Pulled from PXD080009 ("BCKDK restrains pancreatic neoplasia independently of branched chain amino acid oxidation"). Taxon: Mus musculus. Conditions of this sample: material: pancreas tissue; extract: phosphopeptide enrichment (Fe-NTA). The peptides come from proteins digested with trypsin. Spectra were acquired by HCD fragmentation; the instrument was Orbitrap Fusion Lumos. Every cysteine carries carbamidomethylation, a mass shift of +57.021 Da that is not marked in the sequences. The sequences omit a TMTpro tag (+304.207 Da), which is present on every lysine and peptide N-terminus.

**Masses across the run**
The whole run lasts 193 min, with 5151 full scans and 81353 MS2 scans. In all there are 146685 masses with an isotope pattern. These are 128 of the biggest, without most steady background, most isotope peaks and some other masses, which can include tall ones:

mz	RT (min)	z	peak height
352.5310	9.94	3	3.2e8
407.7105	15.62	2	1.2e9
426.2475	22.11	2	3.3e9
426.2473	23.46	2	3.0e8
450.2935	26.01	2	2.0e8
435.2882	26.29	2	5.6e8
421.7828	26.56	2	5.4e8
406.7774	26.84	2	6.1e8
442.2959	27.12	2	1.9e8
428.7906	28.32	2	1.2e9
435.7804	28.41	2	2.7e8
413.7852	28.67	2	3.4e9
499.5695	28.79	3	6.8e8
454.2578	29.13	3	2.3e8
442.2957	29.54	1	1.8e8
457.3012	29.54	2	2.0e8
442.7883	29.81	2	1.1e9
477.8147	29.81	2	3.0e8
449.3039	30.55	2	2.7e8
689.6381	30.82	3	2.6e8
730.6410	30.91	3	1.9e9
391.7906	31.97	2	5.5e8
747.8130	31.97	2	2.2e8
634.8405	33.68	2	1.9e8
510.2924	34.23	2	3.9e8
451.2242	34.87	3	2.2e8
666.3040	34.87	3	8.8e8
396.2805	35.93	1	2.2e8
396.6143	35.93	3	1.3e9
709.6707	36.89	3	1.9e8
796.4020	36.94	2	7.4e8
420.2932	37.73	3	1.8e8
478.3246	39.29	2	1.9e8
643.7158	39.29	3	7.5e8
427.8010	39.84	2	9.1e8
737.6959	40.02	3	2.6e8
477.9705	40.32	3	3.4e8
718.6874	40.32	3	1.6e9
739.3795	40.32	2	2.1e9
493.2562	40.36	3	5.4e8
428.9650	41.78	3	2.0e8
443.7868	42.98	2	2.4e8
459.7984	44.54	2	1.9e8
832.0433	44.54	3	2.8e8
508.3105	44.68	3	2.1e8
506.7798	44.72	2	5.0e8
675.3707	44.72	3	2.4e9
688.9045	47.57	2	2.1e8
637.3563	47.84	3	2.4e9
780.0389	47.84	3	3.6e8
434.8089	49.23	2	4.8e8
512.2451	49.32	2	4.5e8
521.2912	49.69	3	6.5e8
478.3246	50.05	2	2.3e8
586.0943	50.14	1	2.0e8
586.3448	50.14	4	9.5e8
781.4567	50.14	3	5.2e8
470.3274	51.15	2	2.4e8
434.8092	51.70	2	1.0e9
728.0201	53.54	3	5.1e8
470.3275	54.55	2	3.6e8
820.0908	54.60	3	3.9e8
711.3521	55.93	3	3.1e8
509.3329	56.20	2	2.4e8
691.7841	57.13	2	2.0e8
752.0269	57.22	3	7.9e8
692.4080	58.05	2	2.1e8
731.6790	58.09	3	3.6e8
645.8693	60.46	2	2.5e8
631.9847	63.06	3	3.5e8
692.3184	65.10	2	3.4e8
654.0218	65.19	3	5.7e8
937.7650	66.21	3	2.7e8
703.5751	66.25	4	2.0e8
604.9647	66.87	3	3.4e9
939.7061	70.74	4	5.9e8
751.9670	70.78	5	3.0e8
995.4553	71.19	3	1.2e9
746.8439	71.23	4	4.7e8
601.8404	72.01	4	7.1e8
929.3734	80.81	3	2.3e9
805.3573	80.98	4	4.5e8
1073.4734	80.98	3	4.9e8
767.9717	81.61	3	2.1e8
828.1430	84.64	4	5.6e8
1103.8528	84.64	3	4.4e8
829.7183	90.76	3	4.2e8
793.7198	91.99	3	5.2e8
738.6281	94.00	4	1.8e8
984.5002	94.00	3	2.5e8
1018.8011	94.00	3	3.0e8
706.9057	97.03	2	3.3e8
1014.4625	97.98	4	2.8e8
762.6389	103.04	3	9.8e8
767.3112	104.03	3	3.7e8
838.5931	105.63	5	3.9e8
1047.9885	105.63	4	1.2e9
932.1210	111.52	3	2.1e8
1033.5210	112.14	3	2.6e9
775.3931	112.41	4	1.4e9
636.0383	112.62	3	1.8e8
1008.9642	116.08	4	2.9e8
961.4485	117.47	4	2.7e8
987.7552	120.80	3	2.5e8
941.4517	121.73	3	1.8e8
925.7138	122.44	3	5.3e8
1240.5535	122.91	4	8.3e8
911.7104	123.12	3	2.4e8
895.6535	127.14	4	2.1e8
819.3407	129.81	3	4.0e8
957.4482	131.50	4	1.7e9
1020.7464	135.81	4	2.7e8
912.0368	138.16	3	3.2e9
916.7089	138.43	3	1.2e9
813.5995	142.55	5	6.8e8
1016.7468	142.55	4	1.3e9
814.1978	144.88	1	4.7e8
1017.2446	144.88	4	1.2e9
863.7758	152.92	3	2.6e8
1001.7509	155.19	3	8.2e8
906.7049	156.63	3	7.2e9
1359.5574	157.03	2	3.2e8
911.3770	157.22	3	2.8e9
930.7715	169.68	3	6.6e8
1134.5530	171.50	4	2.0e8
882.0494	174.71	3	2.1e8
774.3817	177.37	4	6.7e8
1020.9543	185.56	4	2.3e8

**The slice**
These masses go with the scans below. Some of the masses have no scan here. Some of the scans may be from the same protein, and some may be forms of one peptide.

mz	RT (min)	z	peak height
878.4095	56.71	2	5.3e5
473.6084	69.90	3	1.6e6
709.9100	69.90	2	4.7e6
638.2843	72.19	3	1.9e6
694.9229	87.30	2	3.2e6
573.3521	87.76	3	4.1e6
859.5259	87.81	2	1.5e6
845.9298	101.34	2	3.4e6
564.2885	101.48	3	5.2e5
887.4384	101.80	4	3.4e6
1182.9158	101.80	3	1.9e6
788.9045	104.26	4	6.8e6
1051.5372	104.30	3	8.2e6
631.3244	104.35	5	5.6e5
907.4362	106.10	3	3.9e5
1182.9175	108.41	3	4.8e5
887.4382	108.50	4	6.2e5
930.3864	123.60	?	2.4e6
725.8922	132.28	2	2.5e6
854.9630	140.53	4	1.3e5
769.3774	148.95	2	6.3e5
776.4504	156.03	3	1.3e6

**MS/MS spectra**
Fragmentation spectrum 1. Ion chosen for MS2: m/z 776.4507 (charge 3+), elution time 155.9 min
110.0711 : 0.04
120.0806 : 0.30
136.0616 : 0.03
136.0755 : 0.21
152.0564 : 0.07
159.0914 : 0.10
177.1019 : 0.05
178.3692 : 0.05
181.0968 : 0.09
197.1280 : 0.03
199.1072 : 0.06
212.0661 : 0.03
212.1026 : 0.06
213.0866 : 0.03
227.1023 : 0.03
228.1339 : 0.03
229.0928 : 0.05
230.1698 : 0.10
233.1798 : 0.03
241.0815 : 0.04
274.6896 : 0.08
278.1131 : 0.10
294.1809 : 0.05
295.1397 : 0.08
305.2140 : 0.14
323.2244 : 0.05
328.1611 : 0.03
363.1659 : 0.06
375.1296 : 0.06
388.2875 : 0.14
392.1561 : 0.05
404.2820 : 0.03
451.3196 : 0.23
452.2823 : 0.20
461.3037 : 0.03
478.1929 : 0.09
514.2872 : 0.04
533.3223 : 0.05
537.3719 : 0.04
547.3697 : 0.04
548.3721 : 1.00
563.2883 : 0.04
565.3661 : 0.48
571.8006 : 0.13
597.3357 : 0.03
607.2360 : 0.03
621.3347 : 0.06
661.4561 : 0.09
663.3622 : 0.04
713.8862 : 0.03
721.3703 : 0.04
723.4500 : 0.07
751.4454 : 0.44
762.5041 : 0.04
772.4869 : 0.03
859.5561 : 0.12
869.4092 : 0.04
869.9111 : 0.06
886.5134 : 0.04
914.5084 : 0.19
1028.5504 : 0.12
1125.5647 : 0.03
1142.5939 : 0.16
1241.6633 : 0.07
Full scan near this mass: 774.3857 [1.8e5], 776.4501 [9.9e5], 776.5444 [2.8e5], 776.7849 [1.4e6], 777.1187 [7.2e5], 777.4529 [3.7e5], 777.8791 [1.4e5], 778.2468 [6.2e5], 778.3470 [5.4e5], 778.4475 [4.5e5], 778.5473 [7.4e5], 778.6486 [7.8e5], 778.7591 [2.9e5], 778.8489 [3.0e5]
Call: FIWYNNVINPTLPK
Posterior probability: 99%
Peak annotations: 120.0806 [imm. F]; 136.0755 [imm. Y]; 159.0914 [imm. W]; 181.0968 [PT-H2O internal]; 199.1072 [PT internal]; 212.1026 [NP internal]; 228.1339 [IN internal]; 229.0928 [NN internal]; 274.6896 [y2²⁺]; 278.1131 [YN internal]; 305.2140 [whole tag]; 328.1611 [NNV internal]; 392.1561 [YNN internal]; 451.3196 [y1]; 452.2823 [b1]; 537.3719 [a2]; 548.3721 [y2]; 565.3661 [b2]; 661.4561 [y3]; 723.4500 [a3]; 751.4454 [b3]; 762.5041 [y4]; 859.5561 [y5]; 886.5134 [a4]; 914.5084 [b4]; 1028.5504 [b5]; 1125.5647 [b6-NH3]; 1142.5939 [b6]; 1241.6633 [b7]

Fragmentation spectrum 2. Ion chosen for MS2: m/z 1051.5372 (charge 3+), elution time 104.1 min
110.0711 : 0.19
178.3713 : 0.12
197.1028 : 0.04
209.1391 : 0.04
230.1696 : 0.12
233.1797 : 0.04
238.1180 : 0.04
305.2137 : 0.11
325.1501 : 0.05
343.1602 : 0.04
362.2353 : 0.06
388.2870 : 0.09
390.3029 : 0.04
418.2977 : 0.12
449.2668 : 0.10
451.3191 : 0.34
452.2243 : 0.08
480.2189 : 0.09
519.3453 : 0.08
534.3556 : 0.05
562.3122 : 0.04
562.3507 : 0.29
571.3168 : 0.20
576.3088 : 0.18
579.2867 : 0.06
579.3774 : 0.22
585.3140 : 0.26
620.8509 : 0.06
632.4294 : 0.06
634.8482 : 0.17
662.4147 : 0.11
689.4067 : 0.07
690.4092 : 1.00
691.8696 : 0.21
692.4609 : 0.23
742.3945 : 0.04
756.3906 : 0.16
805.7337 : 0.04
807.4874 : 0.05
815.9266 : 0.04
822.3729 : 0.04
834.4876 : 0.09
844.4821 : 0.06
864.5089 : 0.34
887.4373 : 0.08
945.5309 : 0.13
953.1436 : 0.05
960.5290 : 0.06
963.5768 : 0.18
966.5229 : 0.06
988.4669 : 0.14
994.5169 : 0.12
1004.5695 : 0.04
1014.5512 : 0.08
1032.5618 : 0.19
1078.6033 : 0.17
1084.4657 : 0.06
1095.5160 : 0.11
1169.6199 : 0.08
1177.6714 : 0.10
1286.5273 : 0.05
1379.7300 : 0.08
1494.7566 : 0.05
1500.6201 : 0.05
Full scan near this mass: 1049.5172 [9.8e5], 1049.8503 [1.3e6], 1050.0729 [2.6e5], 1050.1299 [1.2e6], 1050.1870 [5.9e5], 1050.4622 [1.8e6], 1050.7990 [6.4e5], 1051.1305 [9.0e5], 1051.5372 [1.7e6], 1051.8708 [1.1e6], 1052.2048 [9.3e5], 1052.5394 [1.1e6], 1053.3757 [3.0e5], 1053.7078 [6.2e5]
Call: GSLQPGTSHVNEFDSDVDVGDLQK
Posterior probability: 99%
Peak annotations: 110.0711 [imm. H]; 305.2137 [whole tag]; 325.1501 [VNE-H2O internal]; 343.1602 [VNE internal]; 362.2353 [b1]; 449.2668 [b2]; 451.3191 [y1]; 480.2189 [HVNE internal]; 534.3556 [a3]; 562.3507 [b3]; 576.3088 [b9-H2O²⁺]; 579.2867 [PGTSHV internal]; 579.3774 [y2]; 585.3140 [b9²⁺]; 634.8482 [b10²⁺]; 662.4147 [a4]; 690.4092 [b4]; 691.8696 [b11²⁺]; 692.4609 [y3]; 756.3906 [b12²⁺]; 807.4874 [y4]; 844.4821 [b6]; 864.5089 [y5]; 887.4373 [b14²⁺]; 945.5309 [b7]; 963.5768 [y6]; 988.4669 [b16²⁺]; 1004.5695 [a8]; 1014.5512 [b8-H2O]; 1032.5618 [b8]; 1078.6033 [y7]; 1095.5160 [b18²⁺]; 1169.6199 [b9]; 1177.6714 [y8]; 1379.7300 [y10]; 1494.7566 [y11]

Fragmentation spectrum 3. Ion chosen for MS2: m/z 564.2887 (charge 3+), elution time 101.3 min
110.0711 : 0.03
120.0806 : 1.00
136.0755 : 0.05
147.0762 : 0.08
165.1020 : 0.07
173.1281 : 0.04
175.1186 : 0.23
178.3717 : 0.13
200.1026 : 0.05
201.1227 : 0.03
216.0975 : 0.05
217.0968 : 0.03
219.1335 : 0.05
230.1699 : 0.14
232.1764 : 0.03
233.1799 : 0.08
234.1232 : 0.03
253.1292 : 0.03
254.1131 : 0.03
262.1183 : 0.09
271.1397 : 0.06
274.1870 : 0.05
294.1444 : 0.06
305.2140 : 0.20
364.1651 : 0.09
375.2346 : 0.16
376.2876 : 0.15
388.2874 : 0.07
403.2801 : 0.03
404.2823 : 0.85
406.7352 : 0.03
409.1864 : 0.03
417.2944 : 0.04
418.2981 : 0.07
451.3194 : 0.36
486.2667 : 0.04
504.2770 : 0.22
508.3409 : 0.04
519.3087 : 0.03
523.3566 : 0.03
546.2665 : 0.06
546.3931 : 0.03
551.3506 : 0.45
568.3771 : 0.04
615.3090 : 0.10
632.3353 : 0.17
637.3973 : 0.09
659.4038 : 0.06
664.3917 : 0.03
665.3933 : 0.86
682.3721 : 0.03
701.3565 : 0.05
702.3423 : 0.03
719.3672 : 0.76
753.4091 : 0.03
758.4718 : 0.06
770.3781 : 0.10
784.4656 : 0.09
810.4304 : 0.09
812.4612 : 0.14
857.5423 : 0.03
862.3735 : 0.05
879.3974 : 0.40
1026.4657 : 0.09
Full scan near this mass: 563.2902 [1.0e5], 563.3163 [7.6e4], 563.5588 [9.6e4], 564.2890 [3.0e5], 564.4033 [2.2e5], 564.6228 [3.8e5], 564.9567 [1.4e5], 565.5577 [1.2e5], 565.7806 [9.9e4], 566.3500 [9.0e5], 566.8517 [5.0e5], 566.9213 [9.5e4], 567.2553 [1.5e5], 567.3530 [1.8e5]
Call: VFNFCSQETVR
Posterior probability: 99%
Peak annotations: 120.0806 [imm. F]; 173.1281 [TV-CO internal]; 175.1186 [y1]; 201.1227 [TV internal]; 216.0975 [SQ internal]; 234.1232 [FN-CO internal]; 262.1183 [FN internal]; 274.1870 [y2]; 305.2140 [whole tag]; 375.2346 [y3]; 376.2876 [a1]; 404.2823 [b1]; 409.1864 [FNF internal]; 486.2667 [y4-H2O]; 504.2770 [y4]; 523.3566 [a2]; 551.3506 [b2]; 615.3090 [y5-NH3]; 632.3353 [y5]; 637.3973 [a3]; 665.3933 [b3]; 701.3565 [y6-H2O]; 702.3423 [y6-NH3]; 719.3672 [y6]; 784.4656 [a4]; 812.4612 [b4]; 862.3735 [y7-NH3]; 879.3974 [y7]; 1026.4657 [y8]

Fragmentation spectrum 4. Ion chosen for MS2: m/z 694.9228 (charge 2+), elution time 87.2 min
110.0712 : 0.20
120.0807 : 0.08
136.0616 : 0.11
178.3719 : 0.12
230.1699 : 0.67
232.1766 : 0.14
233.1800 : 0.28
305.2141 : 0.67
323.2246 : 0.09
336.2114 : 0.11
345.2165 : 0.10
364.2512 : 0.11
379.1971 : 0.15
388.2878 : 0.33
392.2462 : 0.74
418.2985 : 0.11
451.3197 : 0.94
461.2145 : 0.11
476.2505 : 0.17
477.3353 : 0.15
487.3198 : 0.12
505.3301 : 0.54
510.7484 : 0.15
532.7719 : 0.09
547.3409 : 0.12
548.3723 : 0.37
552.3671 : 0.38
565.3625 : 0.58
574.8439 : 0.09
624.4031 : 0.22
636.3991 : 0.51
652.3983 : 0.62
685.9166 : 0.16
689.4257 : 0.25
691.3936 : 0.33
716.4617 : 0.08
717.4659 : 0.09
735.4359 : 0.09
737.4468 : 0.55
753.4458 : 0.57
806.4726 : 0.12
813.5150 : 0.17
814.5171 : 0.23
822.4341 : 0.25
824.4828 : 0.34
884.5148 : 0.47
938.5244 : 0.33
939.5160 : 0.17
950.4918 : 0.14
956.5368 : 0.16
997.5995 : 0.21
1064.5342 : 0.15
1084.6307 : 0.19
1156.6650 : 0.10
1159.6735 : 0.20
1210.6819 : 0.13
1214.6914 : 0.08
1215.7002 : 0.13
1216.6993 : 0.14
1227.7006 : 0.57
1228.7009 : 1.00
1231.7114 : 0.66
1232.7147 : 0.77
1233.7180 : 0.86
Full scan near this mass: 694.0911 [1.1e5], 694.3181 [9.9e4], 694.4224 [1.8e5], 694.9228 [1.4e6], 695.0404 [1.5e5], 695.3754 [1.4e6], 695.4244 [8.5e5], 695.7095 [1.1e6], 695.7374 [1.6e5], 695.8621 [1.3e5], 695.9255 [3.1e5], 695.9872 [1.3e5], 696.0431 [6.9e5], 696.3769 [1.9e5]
Call: SLFTANK
Posterior probability: 99%
Peak annotations: 120.0807 [imm. F]; 305.2141 [whole tag]; 364.2512 [a1]; 392.2462 [b1]; 451.3197 [y1]; 477.3353 [a2]; 487.3198 [b2-H2O]; 505.3301 [b2]; 565.3625 [y2]; 624.4031 [a3]; 636.3991 [y3]; 652.3983 [b3]; 685.9166 [prec-H2O²⁺]; 735.4359 [b4-H2O]; 737.4468 [y4]; 753.4458 [b4]; 806.4726 [b5-H2O]; 824.4828 [b5]; 884.5148 [y5]; 938.5244 [b6]; 997.5995 [y6]

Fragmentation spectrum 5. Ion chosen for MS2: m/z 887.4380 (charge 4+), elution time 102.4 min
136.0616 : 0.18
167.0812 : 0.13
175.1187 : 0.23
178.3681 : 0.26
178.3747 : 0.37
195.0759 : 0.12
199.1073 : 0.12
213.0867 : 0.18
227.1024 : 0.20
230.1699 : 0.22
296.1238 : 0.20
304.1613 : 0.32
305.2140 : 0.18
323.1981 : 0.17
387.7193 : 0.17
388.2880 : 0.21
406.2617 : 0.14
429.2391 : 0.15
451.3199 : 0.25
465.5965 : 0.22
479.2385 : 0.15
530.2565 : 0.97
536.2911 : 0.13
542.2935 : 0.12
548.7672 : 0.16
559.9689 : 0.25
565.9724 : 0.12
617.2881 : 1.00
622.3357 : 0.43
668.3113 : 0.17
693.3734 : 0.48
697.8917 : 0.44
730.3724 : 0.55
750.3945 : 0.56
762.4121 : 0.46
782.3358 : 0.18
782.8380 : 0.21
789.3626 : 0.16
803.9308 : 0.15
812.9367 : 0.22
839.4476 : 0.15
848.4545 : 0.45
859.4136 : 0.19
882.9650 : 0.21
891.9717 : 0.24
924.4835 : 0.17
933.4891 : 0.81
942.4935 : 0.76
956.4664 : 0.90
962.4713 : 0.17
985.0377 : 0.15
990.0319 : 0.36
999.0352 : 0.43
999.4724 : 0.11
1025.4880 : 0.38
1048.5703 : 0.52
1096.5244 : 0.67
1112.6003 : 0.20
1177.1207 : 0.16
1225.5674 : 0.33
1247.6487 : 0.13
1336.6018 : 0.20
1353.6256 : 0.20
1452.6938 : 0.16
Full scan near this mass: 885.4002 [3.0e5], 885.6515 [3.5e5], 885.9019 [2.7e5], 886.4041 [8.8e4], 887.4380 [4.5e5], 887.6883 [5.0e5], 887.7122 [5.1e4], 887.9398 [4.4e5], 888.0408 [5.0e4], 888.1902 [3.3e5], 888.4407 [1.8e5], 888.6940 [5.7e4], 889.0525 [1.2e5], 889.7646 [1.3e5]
Call: TSEAGPDKETASTLVQEAS[Phospho]PELSPEER
Posterior probability: 99%
Peak annotations: 175.1187 [y1]; 199.1073 [PE-CO internal]; 213.0867 [PD internal]; 227.1024 [PE internal]; 304.1613 [y2]; 305.2140 [whole tag]; 406.2617 [b1]; 530.2565 [y4]; 548.7672 [y10-H3PO4²⁺]; 617.2881 [y5]; 622.3357 [b3]; 693.3734 [b4]; 697.8917 [b8²⁺]; 730.3724 [y6]; 750.3945 [b5]; 762.4121 [b9²⁺]; 803.9308 [b10-H2O²⁺]; 812.9367 [b10²⁺]; 839.4476 [b11-H2O²⁺]; 848.4545 [b11²⁺]; 859.4136 [y7]; 882.9650 [b12-H2O²⁺]; 891.9717 [b12²⁺]; 933.4891 [b13-H2O²⁺]; 942.4935 [b13²⁺]; 956.4664 [y8]; 962.4713 [b7]; 990.0319 [b14-H2O²⁺]; 999.0352 [b14²⁺]; 1025.4880 [y9-H3PO4]; 1048.5703 [b15²⁺]; 1096.5244 [y10-H3PO4]; 1112.6003 [b16²⁺]; 1177.1207 [b17²⁺]; 1225.5674 [y11-H3PO4]; 1353.6256 [y12-H3PO4]; 1452.6938 [y13-H3PO4]

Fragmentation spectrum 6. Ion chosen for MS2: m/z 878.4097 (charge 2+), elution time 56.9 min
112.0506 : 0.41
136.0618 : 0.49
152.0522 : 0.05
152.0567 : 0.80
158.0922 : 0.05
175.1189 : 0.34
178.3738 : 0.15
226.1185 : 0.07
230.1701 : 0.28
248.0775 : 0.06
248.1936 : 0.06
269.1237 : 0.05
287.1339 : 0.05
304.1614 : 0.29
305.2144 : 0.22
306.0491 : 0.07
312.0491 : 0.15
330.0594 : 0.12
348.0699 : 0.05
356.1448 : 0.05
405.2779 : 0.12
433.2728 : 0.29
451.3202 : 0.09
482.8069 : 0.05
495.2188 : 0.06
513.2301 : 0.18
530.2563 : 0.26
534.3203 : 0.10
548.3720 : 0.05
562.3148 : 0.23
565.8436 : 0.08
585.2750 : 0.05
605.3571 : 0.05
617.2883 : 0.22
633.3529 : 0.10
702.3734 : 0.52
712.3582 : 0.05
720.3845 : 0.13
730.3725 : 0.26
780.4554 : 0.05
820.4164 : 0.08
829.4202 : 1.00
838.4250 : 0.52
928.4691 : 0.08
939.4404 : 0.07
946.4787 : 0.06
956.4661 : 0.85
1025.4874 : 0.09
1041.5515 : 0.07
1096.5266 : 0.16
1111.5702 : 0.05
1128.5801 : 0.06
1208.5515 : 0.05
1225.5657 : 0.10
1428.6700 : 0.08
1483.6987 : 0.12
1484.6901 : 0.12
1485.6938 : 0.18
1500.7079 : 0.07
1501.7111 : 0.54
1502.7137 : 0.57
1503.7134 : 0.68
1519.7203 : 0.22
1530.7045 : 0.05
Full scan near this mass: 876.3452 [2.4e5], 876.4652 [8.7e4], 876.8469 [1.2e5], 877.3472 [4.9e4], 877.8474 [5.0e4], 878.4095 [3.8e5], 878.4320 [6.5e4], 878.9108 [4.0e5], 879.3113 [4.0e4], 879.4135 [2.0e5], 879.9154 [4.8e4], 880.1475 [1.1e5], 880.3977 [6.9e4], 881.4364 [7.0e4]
Against scan 5, the neutral mass is about 1790.92 Da lighter. The peaks in common include that scan's y1, y2, y4, y5, y6 and y8.
Call: QEAS[Phospho]PELSPEER
Posterior probability: 99%
Peak annotations: 158.0922 [y1-NH3]; 175.1189 [y1]; 287.1339 [y2-NH3]; 304.1614 [y2]; 305.2144 [whole tag]; 356.1448 [PEE internal]; 405.2779 [a1]; 433.2728 [b1]; 513.2301 [y4-NH3]; 530.2563 [y4]; 534.3203 [a2]; 562.3148 [b2]; 605.3571 [a3]; 617.2883 [y5]; 633.3529 [b3]; 702.3734 [b4-H3PO4]; 712.3582 [y6-H2O]; 730.3725 [y6]; 829.4202 [prec-H3PO4²⁺]; 928.4691 [b6-H3PO4]; 939.4404 [y8-NH3]; 956.4661 [y8]; 1025.4874 [y9-H3PO4]; 1041.5515 [b7-H3PO4]; 1096.5266 [y10-H3PO4]; 1128.5801 [b8-H3PO4]; 1208.5515 [b8-H2O]; 1225.5657 [y11-H3PO4]

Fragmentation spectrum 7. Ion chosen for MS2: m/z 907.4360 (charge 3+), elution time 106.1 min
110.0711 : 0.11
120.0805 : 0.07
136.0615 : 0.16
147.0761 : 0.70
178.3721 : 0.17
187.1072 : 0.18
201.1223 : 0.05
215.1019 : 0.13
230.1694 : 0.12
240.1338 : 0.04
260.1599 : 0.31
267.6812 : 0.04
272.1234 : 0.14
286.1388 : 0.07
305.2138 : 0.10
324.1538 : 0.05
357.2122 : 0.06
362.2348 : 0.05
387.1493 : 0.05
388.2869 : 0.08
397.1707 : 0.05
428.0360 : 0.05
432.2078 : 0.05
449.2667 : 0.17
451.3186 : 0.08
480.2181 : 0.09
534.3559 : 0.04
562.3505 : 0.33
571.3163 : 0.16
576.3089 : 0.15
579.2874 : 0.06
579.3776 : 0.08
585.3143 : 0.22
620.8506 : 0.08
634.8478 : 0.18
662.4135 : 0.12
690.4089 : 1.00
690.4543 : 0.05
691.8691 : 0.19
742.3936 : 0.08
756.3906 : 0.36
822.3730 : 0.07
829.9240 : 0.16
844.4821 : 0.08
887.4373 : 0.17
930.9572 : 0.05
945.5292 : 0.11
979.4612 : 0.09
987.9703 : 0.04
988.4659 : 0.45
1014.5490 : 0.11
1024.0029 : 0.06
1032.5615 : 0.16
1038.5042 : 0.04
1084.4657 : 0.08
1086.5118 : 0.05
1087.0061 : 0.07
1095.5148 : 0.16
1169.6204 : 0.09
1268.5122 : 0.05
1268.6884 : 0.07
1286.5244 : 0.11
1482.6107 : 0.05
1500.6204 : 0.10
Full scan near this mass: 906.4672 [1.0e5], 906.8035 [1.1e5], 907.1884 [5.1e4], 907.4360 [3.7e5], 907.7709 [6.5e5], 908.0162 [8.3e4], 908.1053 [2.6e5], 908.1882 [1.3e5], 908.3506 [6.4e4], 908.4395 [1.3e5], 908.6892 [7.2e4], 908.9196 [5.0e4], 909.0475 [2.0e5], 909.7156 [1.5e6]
Compared with scan 2, the neutral mass is about 432.30 Da lighter. Recurring here: scan 2's b9, b9²⁺, b10²⁺, b11²⁺, b12²⁺, b14²⁺, b16²⁺ and b18²⁺. Moved by the same mass: that scan's y2 to 147.0761 (y1 here), y3 to 260.1599 (y2 here), y5 to 432.2078 (y4 here).
Call: GSLQPGTSHVNEFDSDVDVGDLQ
Posterior probability: 99%
Peak annotations: 110.0711 [imm. H]; 120.0805 [imm. F]; 147.0761 [y1]; 187.1072 [DV-CO internal]; 201.1223 [SL internal]; 215.1019 [DV internal]; 260.1599 [y2]; 272.1234 [DVG internal]; 286.1388 [GDL internal]; 305.2138 [whole tag]; 362.2348 [b1]; 387.1493 [DVGD internal]; 432.2078 [y4]; 449.2667 [b2]; 480.2181 [HVNE internal]; 534.3559 [a3]; 562.3505 [b3]; 576.3089 [b9-H2O²⁺]; 579.2874 [PGTSHV internal]; 585.3143 [b9²⁺]; 634.8478 [b10²⁺]; 662.4135 [a4]; 690.4089 [b4]; 691.8691 [b11²⁺]; 756.3906 [b12²⁺]; 829.9240 [b13²⁺]; 844.4821 [b6]; 887.4373 [b14²⁺]; 930.9572 [b15²⁺]; 945.5292 [b7]; 979.4612 [b16-H2O²⁺]; 988.4659 [b16²⁺]; 1014.5490 [b8-H2O]; 1032.5615 [b8]; 1086.5118 [b18-H2O²⁺]; 1087.0061 [b18-NH3²⁺]; 1095.5148 [b18²⁺]; 1169.6204 [b9]; 1268.6884 [b10]

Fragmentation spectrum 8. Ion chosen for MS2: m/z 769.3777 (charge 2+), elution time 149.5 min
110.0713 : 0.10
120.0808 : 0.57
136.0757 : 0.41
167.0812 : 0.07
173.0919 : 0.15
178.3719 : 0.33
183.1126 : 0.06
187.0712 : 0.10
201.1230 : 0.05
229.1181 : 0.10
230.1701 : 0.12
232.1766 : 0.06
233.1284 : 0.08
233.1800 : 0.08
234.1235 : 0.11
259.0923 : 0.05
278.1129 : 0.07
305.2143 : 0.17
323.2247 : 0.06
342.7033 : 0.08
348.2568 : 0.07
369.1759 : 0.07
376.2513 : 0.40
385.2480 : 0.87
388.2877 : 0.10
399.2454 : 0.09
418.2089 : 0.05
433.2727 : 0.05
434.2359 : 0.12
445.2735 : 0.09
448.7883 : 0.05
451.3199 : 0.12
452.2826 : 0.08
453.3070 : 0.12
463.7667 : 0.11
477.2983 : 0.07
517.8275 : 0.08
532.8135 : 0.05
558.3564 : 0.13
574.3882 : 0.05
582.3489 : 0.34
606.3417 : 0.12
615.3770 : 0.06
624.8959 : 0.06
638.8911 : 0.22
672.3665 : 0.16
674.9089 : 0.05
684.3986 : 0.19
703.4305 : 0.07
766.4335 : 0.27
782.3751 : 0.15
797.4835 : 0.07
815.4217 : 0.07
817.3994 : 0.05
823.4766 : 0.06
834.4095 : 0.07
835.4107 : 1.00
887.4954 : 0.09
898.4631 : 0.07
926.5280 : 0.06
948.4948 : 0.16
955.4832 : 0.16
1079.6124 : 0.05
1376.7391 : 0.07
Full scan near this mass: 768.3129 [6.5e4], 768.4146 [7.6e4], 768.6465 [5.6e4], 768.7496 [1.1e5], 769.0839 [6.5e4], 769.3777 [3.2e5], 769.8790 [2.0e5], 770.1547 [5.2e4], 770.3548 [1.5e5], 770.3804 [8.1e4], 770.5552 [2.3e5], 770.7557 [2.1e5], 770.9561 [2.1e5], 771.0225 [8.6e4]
Call: ATENDIYNFF
Posterior probability: 95%
Peak annotations: 120.0808 [imm. F]; 136.0757 [imm. Y]; 305.2143 [whole tag]; 348.2568 [a1]; 376.2513 [b1]; 477.2983 [b2]; 606.3417 [b3]; 817.3994 [b5-H2O]; 835.4107 [b5]; 948.4948 [b6]

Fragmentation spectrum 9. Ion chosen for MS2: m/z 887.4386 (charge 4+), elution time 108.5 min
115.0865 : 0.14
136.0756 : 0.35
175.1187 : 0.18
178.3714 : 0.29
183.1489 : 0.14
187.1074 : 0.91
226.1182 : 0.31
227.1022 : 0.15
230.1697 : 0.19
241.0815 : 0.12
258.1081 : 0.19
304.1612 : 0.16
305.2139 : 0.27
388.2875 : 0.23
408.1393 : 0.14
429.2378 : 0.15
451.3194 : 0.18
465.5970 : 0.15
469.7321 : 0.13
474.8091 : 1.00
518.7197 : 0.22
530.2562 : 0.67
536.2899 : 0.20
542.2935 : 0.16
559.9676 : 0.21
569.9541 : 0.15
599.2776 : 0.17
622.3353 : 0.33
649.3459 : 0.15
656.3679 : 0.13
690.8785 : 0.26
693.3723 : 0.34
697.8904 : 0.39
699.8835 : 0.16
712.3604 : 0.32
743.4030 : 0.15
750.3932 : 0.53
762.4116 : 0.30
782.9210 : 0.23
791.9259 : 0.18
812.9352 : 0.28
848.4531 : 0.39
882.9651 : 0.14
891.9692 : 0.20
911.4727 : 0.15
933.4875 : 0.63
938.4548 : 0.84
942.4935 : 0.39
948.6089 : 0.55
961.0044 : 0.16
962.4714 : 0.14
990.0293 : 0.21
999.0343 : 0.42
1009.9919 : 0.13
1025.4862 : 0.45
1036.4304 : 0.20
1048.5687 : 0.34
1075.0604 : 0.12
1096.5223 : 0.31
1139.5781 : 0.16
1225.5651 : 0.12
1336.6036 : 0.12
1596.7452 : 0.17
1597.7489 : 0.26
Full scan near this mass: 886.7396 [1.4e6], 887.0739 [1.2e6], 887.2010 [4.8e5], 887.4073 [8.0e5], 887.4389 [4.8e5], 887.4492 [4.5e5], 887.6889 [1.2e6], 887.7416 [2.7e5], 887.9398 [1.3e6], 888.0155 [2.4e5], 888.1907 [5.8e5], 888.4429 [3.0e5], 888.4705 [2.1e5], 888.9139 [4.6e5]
Same precursor as scan 5, but 6 min later. A modification may sit on another residue here, which would move the fragments between the two sites. Shared peaks include that scan's b11²⁺, b12²⁺, b13²⁺, b14²⁺, b15²⁺, y1, y2 and y4.
Call: TSEAGPDKETASTLVQEASPELS[Phospho]PEER
Posterior probability: 99%
Peak annotations: 175.1187 [y1]; 226.1182 [AGP internal]; 227.1022 [PE internal]; 258.1081 [QE internal]; 304.1612 [y2]; 305.2139 [whole tag]; 469.7321 [y8-H3PO4²⁺]; 518.7197 [y8²⁺]; 530.2562 [y4]; 599.2776 [y5-H3PO4]; 622.3353 [b3]; 693.3723 [b4]; 697.8904 [b8²⁺]; 712.3604 [y6-H3PO4]; 750.3932 [b5]; 762.4116 [b9²⁺]; 812.9352 [b10²⁺]; 848.4531 [b11²⁺]; 882.9651 [b12-H2O²⁺]; 891.9692 [b12²⁺]; 933.4875 [b13-H2O²⁺]; 938.4548 [y8-H3PO4]; 942.4935 [b13²⁺]; 962.4714 [b7]; 990.0293 [b14-H2O²⁺]; 999.0343 [b14²⁺]; 1025.4862 [y9-H3PO4]; 1036.4304 [y8]; 1048.5687 [b15²⁺]; 1096.5223 [y10-H3PO4]; 1225.5651 [y11-H3PO4]

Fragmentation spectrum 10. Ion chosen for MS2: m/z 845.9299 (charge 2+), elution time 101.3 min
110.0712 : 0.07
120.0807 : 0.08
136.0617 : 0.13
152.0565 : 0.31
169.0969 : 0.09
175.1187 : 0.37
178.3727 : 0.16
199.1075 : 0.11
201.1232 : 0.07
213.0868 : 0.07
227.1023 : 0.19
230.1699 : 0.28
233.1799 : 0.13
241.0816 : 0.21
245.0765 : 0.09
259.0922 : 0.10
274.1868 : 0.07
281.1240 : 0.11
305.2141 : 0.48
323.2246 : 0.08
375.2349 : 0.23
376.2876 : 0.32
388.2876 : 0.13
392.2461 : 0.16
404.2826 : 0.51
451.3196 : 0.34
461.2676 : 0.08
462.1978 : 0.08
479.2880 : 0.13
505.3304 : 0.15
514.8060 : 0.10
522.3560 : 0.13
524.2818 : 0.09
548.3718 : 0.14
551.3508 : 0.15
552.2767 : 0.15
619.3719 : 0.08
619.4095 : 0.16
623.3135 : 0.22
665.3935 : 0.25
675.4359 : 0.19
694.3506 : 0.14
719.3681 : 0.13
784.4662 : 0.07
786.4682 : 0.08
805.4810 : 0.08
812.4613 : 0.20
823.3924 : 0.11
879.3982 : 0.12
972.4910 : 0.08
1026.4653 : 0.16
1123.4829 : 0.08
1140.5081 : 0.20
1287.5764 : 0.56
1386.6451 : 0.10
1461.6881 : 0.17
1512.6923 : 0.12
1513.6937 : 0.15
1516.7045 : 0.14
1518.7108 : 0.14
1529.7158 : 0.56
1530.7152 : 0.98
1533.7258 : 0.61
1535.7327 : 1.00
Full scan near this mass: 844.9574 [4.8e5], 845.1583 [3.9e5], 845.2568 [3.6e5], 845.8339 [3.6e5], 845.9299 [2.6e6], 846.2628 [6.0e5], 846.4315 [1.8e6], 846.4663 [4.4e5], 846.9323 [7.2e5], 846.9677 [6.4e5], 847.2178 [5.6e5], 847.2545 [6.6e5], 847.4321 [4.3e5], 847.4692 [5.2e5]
The same neutral mass as scan 3, in a different charge state and at about the same time. Recurring here: scan 3's b3, b4, y1, y2, y3, y6, y7 and y8.
Call: VFNFCSQETVR
Posterior probability: 99%
Peak annotations: 120.0807 [imm. F]; 175.1187 [y1]; 274.1868 [y2]; 305.2141 [whole tag]; 375.2349 [y3]; 376.2876 [a1]; 404.2826 [b1]; 551.3508 [b2]; 665.3935 [b3]; 719.3681 [y6]; 784.4662 [a4]; 812.4613 [b4]; 879.3982 [y7]; 972.4910 [b5]; 1026.4653 [y8]; 1123.4829 [y9-NH3]; 1140.5081 [y9]; 1287.5764 [y10]

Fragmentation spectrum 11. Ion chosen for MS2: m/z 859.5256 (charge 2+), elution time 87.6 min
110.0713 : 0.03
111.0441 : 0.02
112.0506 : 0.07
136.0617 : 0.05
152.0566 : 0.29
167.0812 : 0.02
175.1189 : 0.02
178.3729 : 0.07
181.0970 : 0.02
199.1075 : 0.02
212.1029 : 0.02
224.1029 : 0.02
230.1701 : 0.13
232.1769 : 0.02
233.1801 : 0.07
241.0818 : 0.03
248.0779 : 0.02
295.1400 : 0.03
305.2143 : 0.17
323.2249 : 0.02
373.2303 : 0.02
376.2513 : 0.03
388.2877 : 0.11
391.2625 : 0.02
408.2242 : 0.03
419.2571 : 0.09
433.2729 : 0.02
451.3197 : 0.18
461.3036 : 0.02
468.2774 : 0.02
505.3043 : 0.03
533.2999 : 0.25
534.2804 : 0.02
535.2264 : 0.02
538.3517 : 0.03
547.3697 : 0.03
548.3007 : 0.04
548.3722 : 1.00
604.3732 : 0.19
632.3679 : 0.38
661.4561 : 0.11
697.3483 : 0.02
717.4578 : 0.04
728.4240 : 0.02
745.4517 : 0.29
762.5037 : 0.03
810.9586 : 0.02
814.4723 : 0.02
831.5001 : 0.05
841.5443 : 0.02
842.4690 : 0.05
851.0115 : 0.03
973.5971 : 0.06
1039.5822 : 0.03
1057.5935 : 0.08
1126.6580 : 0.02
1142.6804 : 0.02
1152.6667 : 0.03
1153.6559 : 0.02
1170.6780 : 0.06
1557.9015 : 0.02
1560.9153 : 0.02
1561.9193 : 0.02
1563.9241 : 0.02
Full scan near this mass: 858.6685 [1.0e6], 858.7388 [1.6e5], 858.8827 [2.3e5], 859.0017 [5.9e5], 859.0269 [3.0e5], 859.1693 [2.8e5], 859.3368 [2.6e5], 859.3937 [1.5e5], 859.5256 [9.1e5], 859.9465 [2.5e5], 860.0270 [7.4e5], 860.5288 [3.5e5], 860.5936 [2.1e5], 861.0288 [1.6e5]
Against scan 1, this peptide measures about 609.29 Da lighter. The peaks in common include that scan's y1, y2, y3 and y4. Shifted by that mass: that scan's b5 to 419.2571 (b1 here), b6 to 533.2999 (b2 here), b7 to 632.3679 (b3 here).
Call: NNVINPTLPK
Posterior probability: 99%
Peak annotations: 181.0970 [PT-H2O internal]; 199.1075 [PT internal]; 212.1029 [NP internal]; 305.2143 [whole tag]; 391.2625 [a1]; 419.2571 [b1]; 451.3197 [y1]; 505.3043 [a2]; 533.2999 [b2]; 548.3722 [y2]; 604.3732 [a3]; 632.3679 [b3]; 661.4561 [y3]; 717.4578 [a4]; 728.4240 [b4-NH3]; 745.4517 [b4]; 762.5037 [y4]; 841.5443 [y5-H2O]; 842.4690 [b5-NH3]; 851.0115 [prec-NH3²⁺]; 973.5971 [y6]; 1039.5822 [b7-H2O]; 1057.5935 [b7]; 1142.6804 [a8]; 1152.6667 [b8-H2O]; 1153.6559 [b8-NH3]; 1170.6780 [b8]

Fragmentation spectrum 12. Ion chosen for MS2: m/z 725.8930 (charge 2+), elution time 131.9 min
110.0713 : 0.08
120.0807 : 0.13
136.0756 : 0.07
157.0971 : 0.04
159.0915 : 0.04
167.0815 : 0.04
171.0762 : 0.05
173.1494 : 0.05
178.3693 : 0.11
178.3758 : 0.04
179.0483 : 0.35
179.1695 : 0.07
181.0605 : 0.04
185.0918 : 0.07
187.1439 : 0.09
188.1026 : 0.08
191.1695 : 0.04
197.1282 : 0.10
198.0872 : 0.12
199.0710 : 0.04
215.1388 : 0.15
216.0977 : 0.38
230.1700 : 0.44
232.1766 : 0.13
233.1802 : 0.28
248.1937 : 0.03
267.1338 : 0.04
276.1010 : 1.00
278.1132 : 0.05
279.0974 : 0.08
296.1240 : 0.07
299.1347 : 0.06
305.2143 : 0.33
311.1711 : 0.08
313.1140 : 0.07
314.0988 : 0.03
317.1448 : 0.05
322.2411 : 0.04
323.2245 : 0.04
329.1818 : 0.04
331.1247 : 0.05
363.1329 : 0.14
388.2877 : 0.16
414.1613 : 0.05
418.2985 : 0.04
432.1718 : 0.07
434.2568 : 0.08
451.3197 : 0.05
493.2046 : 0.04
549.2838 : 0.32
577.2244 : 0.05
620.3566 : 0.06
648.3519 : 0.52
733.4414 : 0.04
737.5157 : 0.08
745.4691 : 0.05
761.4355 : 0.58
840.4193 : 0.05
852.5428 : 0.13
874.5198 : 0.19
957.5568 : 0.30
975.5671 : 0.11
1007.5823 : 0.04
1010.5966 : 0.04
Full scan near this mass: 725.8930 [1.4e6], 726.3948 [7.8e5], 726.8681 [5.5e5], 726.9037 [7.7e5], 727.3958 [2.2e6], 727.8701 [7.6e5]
Call: EDVLLTLSPC
Posterior probability: 99%
Peak annotations: 157.0971 [SP-CO internal]; 167.0815 [SP-H2O internal]; 179.0483 [y1]; 185.0918 [SP internal]; 187.1439 [LT-CO internal]; 197.1282 [LT-H2O internal]; 215.1388 [LT internal]; 276.1010 [y2]; 305.2143 [whole tag]; 363.1329 [y3]; 434.2568 [b1]; 549.2838 [b2]; 620.3566 [a3]; 648.3519 [b3]; 733.4414 [a4]; 761.4355 [b4]; 874.5198 [b5]; 957.5568 [b6-H2O]; 975.5671 [b6]

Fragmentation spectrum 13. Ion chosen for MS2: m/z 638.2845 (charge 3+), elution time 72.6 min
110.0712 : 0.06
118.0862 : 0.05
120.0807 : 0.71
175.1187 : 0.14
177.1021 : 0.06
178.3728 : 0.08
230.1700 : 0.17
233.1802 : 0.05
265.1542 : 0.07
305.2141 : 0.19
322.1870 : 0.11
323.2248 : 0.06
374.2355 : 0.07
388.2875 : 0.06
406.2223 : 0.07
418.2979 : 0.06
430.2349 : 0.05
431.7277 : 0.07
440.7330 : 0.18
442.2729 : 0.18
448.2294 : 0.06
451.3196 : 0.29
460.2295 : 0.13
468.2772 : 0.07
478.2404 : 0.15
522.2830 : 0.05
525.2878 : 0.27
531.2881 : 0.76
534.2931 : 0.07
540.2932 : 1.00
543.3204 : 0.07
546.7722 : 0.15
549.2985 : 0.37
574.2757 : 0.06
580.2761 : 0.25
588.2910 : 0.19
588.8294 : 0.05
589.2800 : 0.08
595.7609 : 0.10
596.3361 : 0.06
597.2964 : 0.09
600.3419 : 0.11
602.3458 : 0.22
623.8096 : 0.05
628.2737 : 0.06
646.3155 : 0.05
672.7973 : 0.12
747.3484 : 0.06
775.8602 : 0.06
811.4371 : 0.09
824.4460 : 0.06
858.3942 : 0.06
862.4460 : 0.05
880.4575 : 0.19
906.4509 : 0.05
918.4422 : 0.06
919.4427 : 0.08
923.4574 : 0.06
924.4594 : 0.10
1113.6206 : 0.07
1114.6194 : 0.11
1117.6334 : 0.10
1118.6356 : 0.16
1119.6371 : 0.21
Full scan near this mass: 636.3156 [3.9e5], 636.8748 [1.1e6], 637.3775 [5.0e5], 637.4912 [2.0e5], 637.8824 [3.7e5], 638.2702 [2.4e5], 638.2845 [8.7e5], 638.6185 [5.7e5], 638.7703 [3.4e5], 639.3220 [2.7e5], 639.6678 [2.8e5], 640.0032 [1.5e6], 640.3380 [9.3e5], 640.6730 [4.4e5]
Call: HTGPNS[Phospho]PDTANDGFV
Posterior probability: 99%
Peak annotations: 110.0712 [imm. H]; 118.0862 [y1]; 120.0807 [imm. F]; 265.1542 [y2]; 305.2141 [whole tag]; 406.2223 [b5²⁺]; 440.7330 [b6-H3PO4²⁺]; 442.2729 [b1]; 543.3204 [b2]; 546.7722 [b8-H3PO4²⁺]; 595.7609 [b8²⁺]; 597.2964 [b9-H3PO4²⁺]; 600.3419 [b3]; 672.7973 [b10-H2O²⁺]; 747.3484 [b12-H3PO4²⁺]; 775.8602 [b13-H3PO4²⁺]; 811.4371 [b5]; 880.4575 [b6-H3PO4]

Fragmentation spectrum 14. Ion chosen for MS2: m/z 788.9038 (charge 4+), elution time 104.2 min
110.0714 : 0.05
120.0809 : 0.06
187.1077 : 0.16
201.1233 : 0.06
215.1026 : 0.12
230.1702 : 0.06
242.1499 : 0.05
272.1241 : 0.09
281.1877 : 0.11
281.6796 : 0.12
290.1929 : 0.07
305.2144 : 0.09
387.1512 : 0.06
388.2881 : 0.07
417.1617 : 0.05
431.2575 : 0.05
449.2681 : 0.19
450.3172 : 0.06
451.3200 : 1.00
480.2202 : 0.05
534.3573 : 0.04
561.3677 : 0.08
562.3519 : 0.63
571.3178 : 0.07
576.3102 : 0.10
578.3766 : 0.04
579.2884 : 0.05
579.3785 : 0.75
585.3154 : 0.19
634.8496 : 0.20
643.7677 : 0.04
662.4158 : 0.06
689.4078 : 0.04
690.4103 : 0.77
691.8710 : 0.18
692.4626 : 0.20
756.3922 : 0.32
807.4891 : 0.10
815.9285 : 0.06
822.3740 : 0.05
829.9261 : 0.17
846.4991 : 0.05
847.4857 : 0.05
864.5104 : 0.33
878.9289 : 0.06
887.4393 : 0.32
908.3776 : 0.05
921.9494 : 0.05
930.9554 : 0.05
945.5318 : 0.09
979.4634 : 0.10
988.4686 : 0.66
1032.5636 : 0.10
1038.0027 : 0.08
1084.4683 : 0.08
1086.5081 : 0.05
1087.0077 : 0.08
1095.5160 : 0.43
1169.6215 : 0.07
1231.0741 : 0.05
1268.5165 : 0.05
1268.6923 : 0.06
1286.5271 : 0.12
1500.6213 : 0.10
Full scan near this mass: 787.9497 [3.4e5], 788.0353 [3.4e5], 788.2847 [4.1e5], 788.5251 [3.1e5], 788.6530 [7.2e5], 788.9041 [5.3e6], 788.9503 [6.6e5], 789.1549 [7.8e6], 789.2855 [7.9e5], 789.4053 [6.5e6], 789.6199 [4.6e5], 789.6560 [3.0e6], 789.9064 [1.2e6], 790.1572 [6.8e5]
The same neutral mass as scan 2, at another charge and at about the same time. Recurring here: that scan's b14²⁺, b16²⁺, b18²⁺, y1, y2, y3, y4 and y5.
Call: GSLQPGTSHVNEFDSDVDVGDLQK
Posterior probability: 99%
Peak annotations: 110.0714 [imm. H]; 120.0809 [imm. F]; 187.1077 [DV-CO internal]; 201.1233 [SL internal]; 215.1026 [DV internal]; 242.1499 [LQ internal]; 272.1241 [DVG internal]; 281.6796 [y2-NH3²⁺]; 290.1929 [y2²⁺]; 305.2144 [whole tag]; 387.1512 [DVGD internal]; 417.1617 [DSDV internal]; 431.2575 [b2-H2O]; 449.2681 [b2]; 451.3200 [y1]; 480.2202 [HVNE internal]; 534.3573 [a3]; 561.3677 [y2-H2O]; 562.3519 [b3]; 576.3102 [b9-H2O²⁺]; 579.2884 [PGTSHV internal]; 579.3785 [y2]; 585.3154 [b9²⁺]; 634.8496 [b10²⁺]; 662.4158 [a4]; 690.4103 [b4]; 691.8710 [b11²⁺]; 692.4626 [y3]; 756.3922 [b12²⁺]; 807.4891 [y4]; 829.9261 [b13²⁺]; 846.4991 [y5-H2O]; 847.4857 [y5-NH3]; 864.5104 [y5]; 878.9289 [b14-NH3²⁺]; 887.4393 [b14²⁺]; 921.9494 [b15-H2O²⁺]; 930.9554 [b15²⁺]; 945.5318 [b7]; 979.4634 [b16-H2O²⁺]; 988.4686 [b16²⁺]; 1032.5636 [b8]; 1038.0027 [b17²⁺]; 1086.5081 [b18-H2O²⁺]; 1087.0077 [b18-NH3²⁺]; 1095.5160 [b18²⁺]; 1169.6215 [b9]; 1231.0741 [b21²⁺]; 1268.6923 [b10]

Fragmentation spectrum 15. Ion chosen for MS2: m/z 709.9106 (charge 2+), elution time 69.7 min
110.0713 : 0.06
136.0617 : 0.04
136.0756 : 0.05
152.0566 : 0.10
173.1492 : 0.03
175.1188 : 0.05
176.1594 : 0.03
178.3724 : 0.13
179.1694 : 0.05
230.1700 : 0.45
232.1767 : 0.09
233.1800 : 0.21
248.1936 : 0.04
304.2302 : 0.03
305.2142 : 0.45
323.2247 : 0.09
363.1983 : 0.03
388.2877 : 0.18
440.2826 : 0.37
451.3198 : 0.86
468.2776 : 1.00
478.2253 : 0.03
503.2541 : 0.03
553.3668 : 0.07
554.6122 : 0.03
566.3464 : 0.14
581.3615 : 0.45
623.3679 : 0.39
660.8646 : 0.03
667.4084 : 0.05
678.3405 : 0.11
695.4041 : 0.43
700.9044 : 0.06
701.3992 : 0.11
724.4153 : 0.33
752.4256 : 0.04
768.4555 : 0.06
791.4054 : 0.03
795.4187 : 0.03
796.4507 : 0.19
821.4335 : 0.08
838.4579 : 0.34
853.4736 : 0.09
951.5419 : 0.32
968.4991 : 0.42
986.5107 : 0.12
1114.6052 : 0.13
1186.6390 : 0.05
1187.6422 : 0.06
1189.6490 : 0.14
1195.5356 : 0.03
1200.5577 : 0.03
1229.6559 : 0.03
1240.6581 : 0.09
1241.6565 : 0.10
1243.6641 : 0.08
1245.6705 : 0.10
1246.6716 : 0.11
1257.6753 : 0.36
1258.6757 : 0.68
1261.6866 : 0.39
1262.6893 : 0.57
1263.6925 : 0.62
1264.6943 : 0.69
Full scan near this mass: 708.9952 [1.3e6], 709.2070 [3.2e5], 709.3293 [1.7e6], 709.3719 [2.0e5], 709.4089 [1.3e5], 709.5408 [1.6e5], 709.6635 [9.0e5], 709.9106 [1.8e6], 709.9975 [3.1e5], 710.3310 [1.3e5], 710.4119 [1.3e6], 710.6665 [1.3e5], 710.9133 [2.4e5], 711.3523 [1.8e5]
Call: YLNTGDK
Posterior probability: 99%
Peak annotations: 136.0756 [imm. Y]; 305.2142 [whole tag]; 440.2826 [a1]; 451.3198 [y1]; 468.2776 [b1]; 553.3668 [a2]; 566.3464 [y2]; 581.3615 [b2]; 623.3679 [y3]; 667.4084 [a3]; 695.4041 [b3]; 700.9044 [prec-H2O²⁺]; 701.3992 [prec-NH3²⁺]; 724.4153 [y4]; 768.4555 [a4]; 796.4507 [b4]; 821.4335 [y5-NH3]; 838.4579 [y5]; 853.4736 [b5]; 951.5419 [y6]; 968.4991 [b6]

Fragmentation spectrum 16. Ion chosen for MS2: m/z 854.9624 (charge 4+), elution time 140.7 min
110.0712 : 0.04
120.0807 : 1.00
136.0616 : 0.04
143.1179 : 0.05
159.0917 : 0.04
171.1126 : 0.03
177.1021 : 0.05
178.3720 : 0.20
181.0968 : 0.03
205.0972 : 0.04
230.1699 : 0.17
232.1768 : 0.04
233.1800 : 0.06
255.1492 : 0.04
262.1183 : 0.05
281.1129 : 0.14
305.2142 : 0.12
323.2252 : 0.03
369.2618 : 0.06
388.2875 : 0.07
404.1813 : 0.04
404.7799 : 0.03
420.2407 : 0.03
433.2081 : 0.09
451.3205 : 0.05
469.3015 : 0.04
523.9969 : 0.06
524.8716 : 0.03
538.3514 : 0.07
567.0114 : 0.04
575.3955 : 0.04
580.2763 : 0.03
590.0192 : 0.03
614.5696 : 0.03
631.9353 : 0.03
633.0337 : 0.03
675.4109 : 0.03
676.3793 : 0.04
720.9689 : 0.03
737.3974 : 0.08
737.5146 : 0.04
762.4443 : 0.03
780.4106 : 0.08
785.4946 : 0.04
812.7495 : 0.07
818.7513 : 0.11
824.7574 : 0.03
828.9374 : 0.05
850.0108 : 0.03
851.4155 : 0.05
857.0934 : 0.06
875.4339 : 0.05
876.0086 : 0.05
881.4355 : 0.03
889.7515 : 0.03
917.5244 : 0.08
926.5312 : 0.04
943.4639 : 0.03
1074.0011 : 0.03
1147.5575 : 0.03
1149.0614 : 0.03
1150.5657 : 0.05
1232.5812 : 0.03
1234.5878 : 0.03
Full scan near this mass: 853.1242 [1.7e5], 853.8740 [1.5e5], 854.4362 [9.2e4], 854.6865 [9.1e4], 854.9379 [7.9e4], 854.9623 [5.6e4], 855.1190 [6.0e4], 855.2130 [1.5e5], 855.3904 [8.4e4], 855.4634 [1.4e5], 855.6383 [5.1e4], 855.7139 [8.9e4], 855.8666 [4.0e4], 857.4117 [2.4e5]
Call: KVLVTIEEDDTVMEESVESHSK
Posterior probability: 99%
Peak annotations: 110.0712 [imm. H]; 305.2142 [whole tag]; 369.2618 [b1²⁺]; 451.3205 [y1]; 524.8716 [b4²⁺]; 538.3514 [y2]; 575.3955 [b5²⁺]; 631.9353 [b6²⁺]; 675.4109 [y3]; 737.5146 [b1]; 762.4443 [y4]; 876.0086 [b10²⁺]; 917.5244 [b11-H2O²⁺]; 926.5312 [b11²⁺]; 1234.5878 [y19²⁺]

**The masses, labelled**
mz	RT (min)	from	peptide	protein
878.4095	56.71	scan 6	QEAS[Phospho]PELSPEER	Chlsn
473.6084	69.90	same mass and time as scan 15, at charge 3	YLNTGDK	Pnlip
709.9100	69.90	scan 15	YLNTGDK	Pnlip
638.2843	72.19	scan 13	HTGPNS[Phospho]PDTANDGFV	Hnrnph1 (or a close relative)
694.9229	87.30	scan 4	SLFTANK	Pnlip
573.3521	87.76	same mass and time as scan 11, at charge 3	NNVINPTLPK	Pnlip
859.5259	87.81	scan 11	NNVINPTLPK	Pnlip
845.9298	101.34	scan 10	VFNFCSQETVR	Pnlip
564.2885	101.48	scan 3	VFNFCSQETVR	Pnlip
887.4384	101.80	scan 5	TSEAGPDKETASTLVQEAS[Phospho]PELSPEER	Chlsn
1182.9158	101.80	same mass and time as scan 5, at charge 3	TSEAGPDKETASTLVQEAS[Phospho]PELSPEER	Chlsn
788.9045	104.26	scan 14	GSLQPGTSHVNEFDSDVDVGDLQK	Pnlip
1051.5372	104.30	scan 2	GSLQPGTSHVNEFDSDVDVGDLQK	Pnlip
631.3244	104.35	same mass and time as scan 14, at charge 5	GSLQPGTSHVNEFDSDVDVGDLQK	Pnlip
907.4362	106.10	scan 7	GSLQPGTSHVNEFDSDVDVGDLQ	Pnlip
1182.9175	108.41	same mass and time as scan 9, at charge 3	TSEAGPDKETASTLVQEASPELS[Phospho]PEER	Chlsn
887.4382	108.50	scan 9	TSEAGPDKETASTLVQEASPELS[Phospho]PEER	Chlsn
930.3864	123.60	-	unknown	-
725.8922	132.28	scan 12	EDVLLTLSPC	Pnlip
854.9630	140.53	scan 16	KVLVTIEEDDTVMEESVESHSK	Nans
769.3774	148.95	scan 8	ATENDIYNFF	Hnrnph1 (or a close relative)
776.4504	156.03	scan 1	FIWYNNVINPTLPK	Pnlip

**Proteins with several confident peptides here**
- Scans 1, 2, 3, 4, 7, 10, 11, 12, 14 and 15: 8 peptides of Pancreatic triacylglycerol lipase (Pnlip, Q6P8U6). These scans cover residues 306-312, 343-349, 391-414, 417-430 and 445-465 of its 465 residues.
- Scans 5, 6 and 9: 2 peptides of Cholesin (Chlsn, Q9CXL3). These scans cover residues 30-56 of its 195 residues.
- Scans 8 and 13: 2 peptides of Heterogeneous nuclear ribonucleoprotein H (Hnrnph1, O35737). These scans cover residues 99-113 and 300-309 of its 449 residues. Each could also come from a close relative.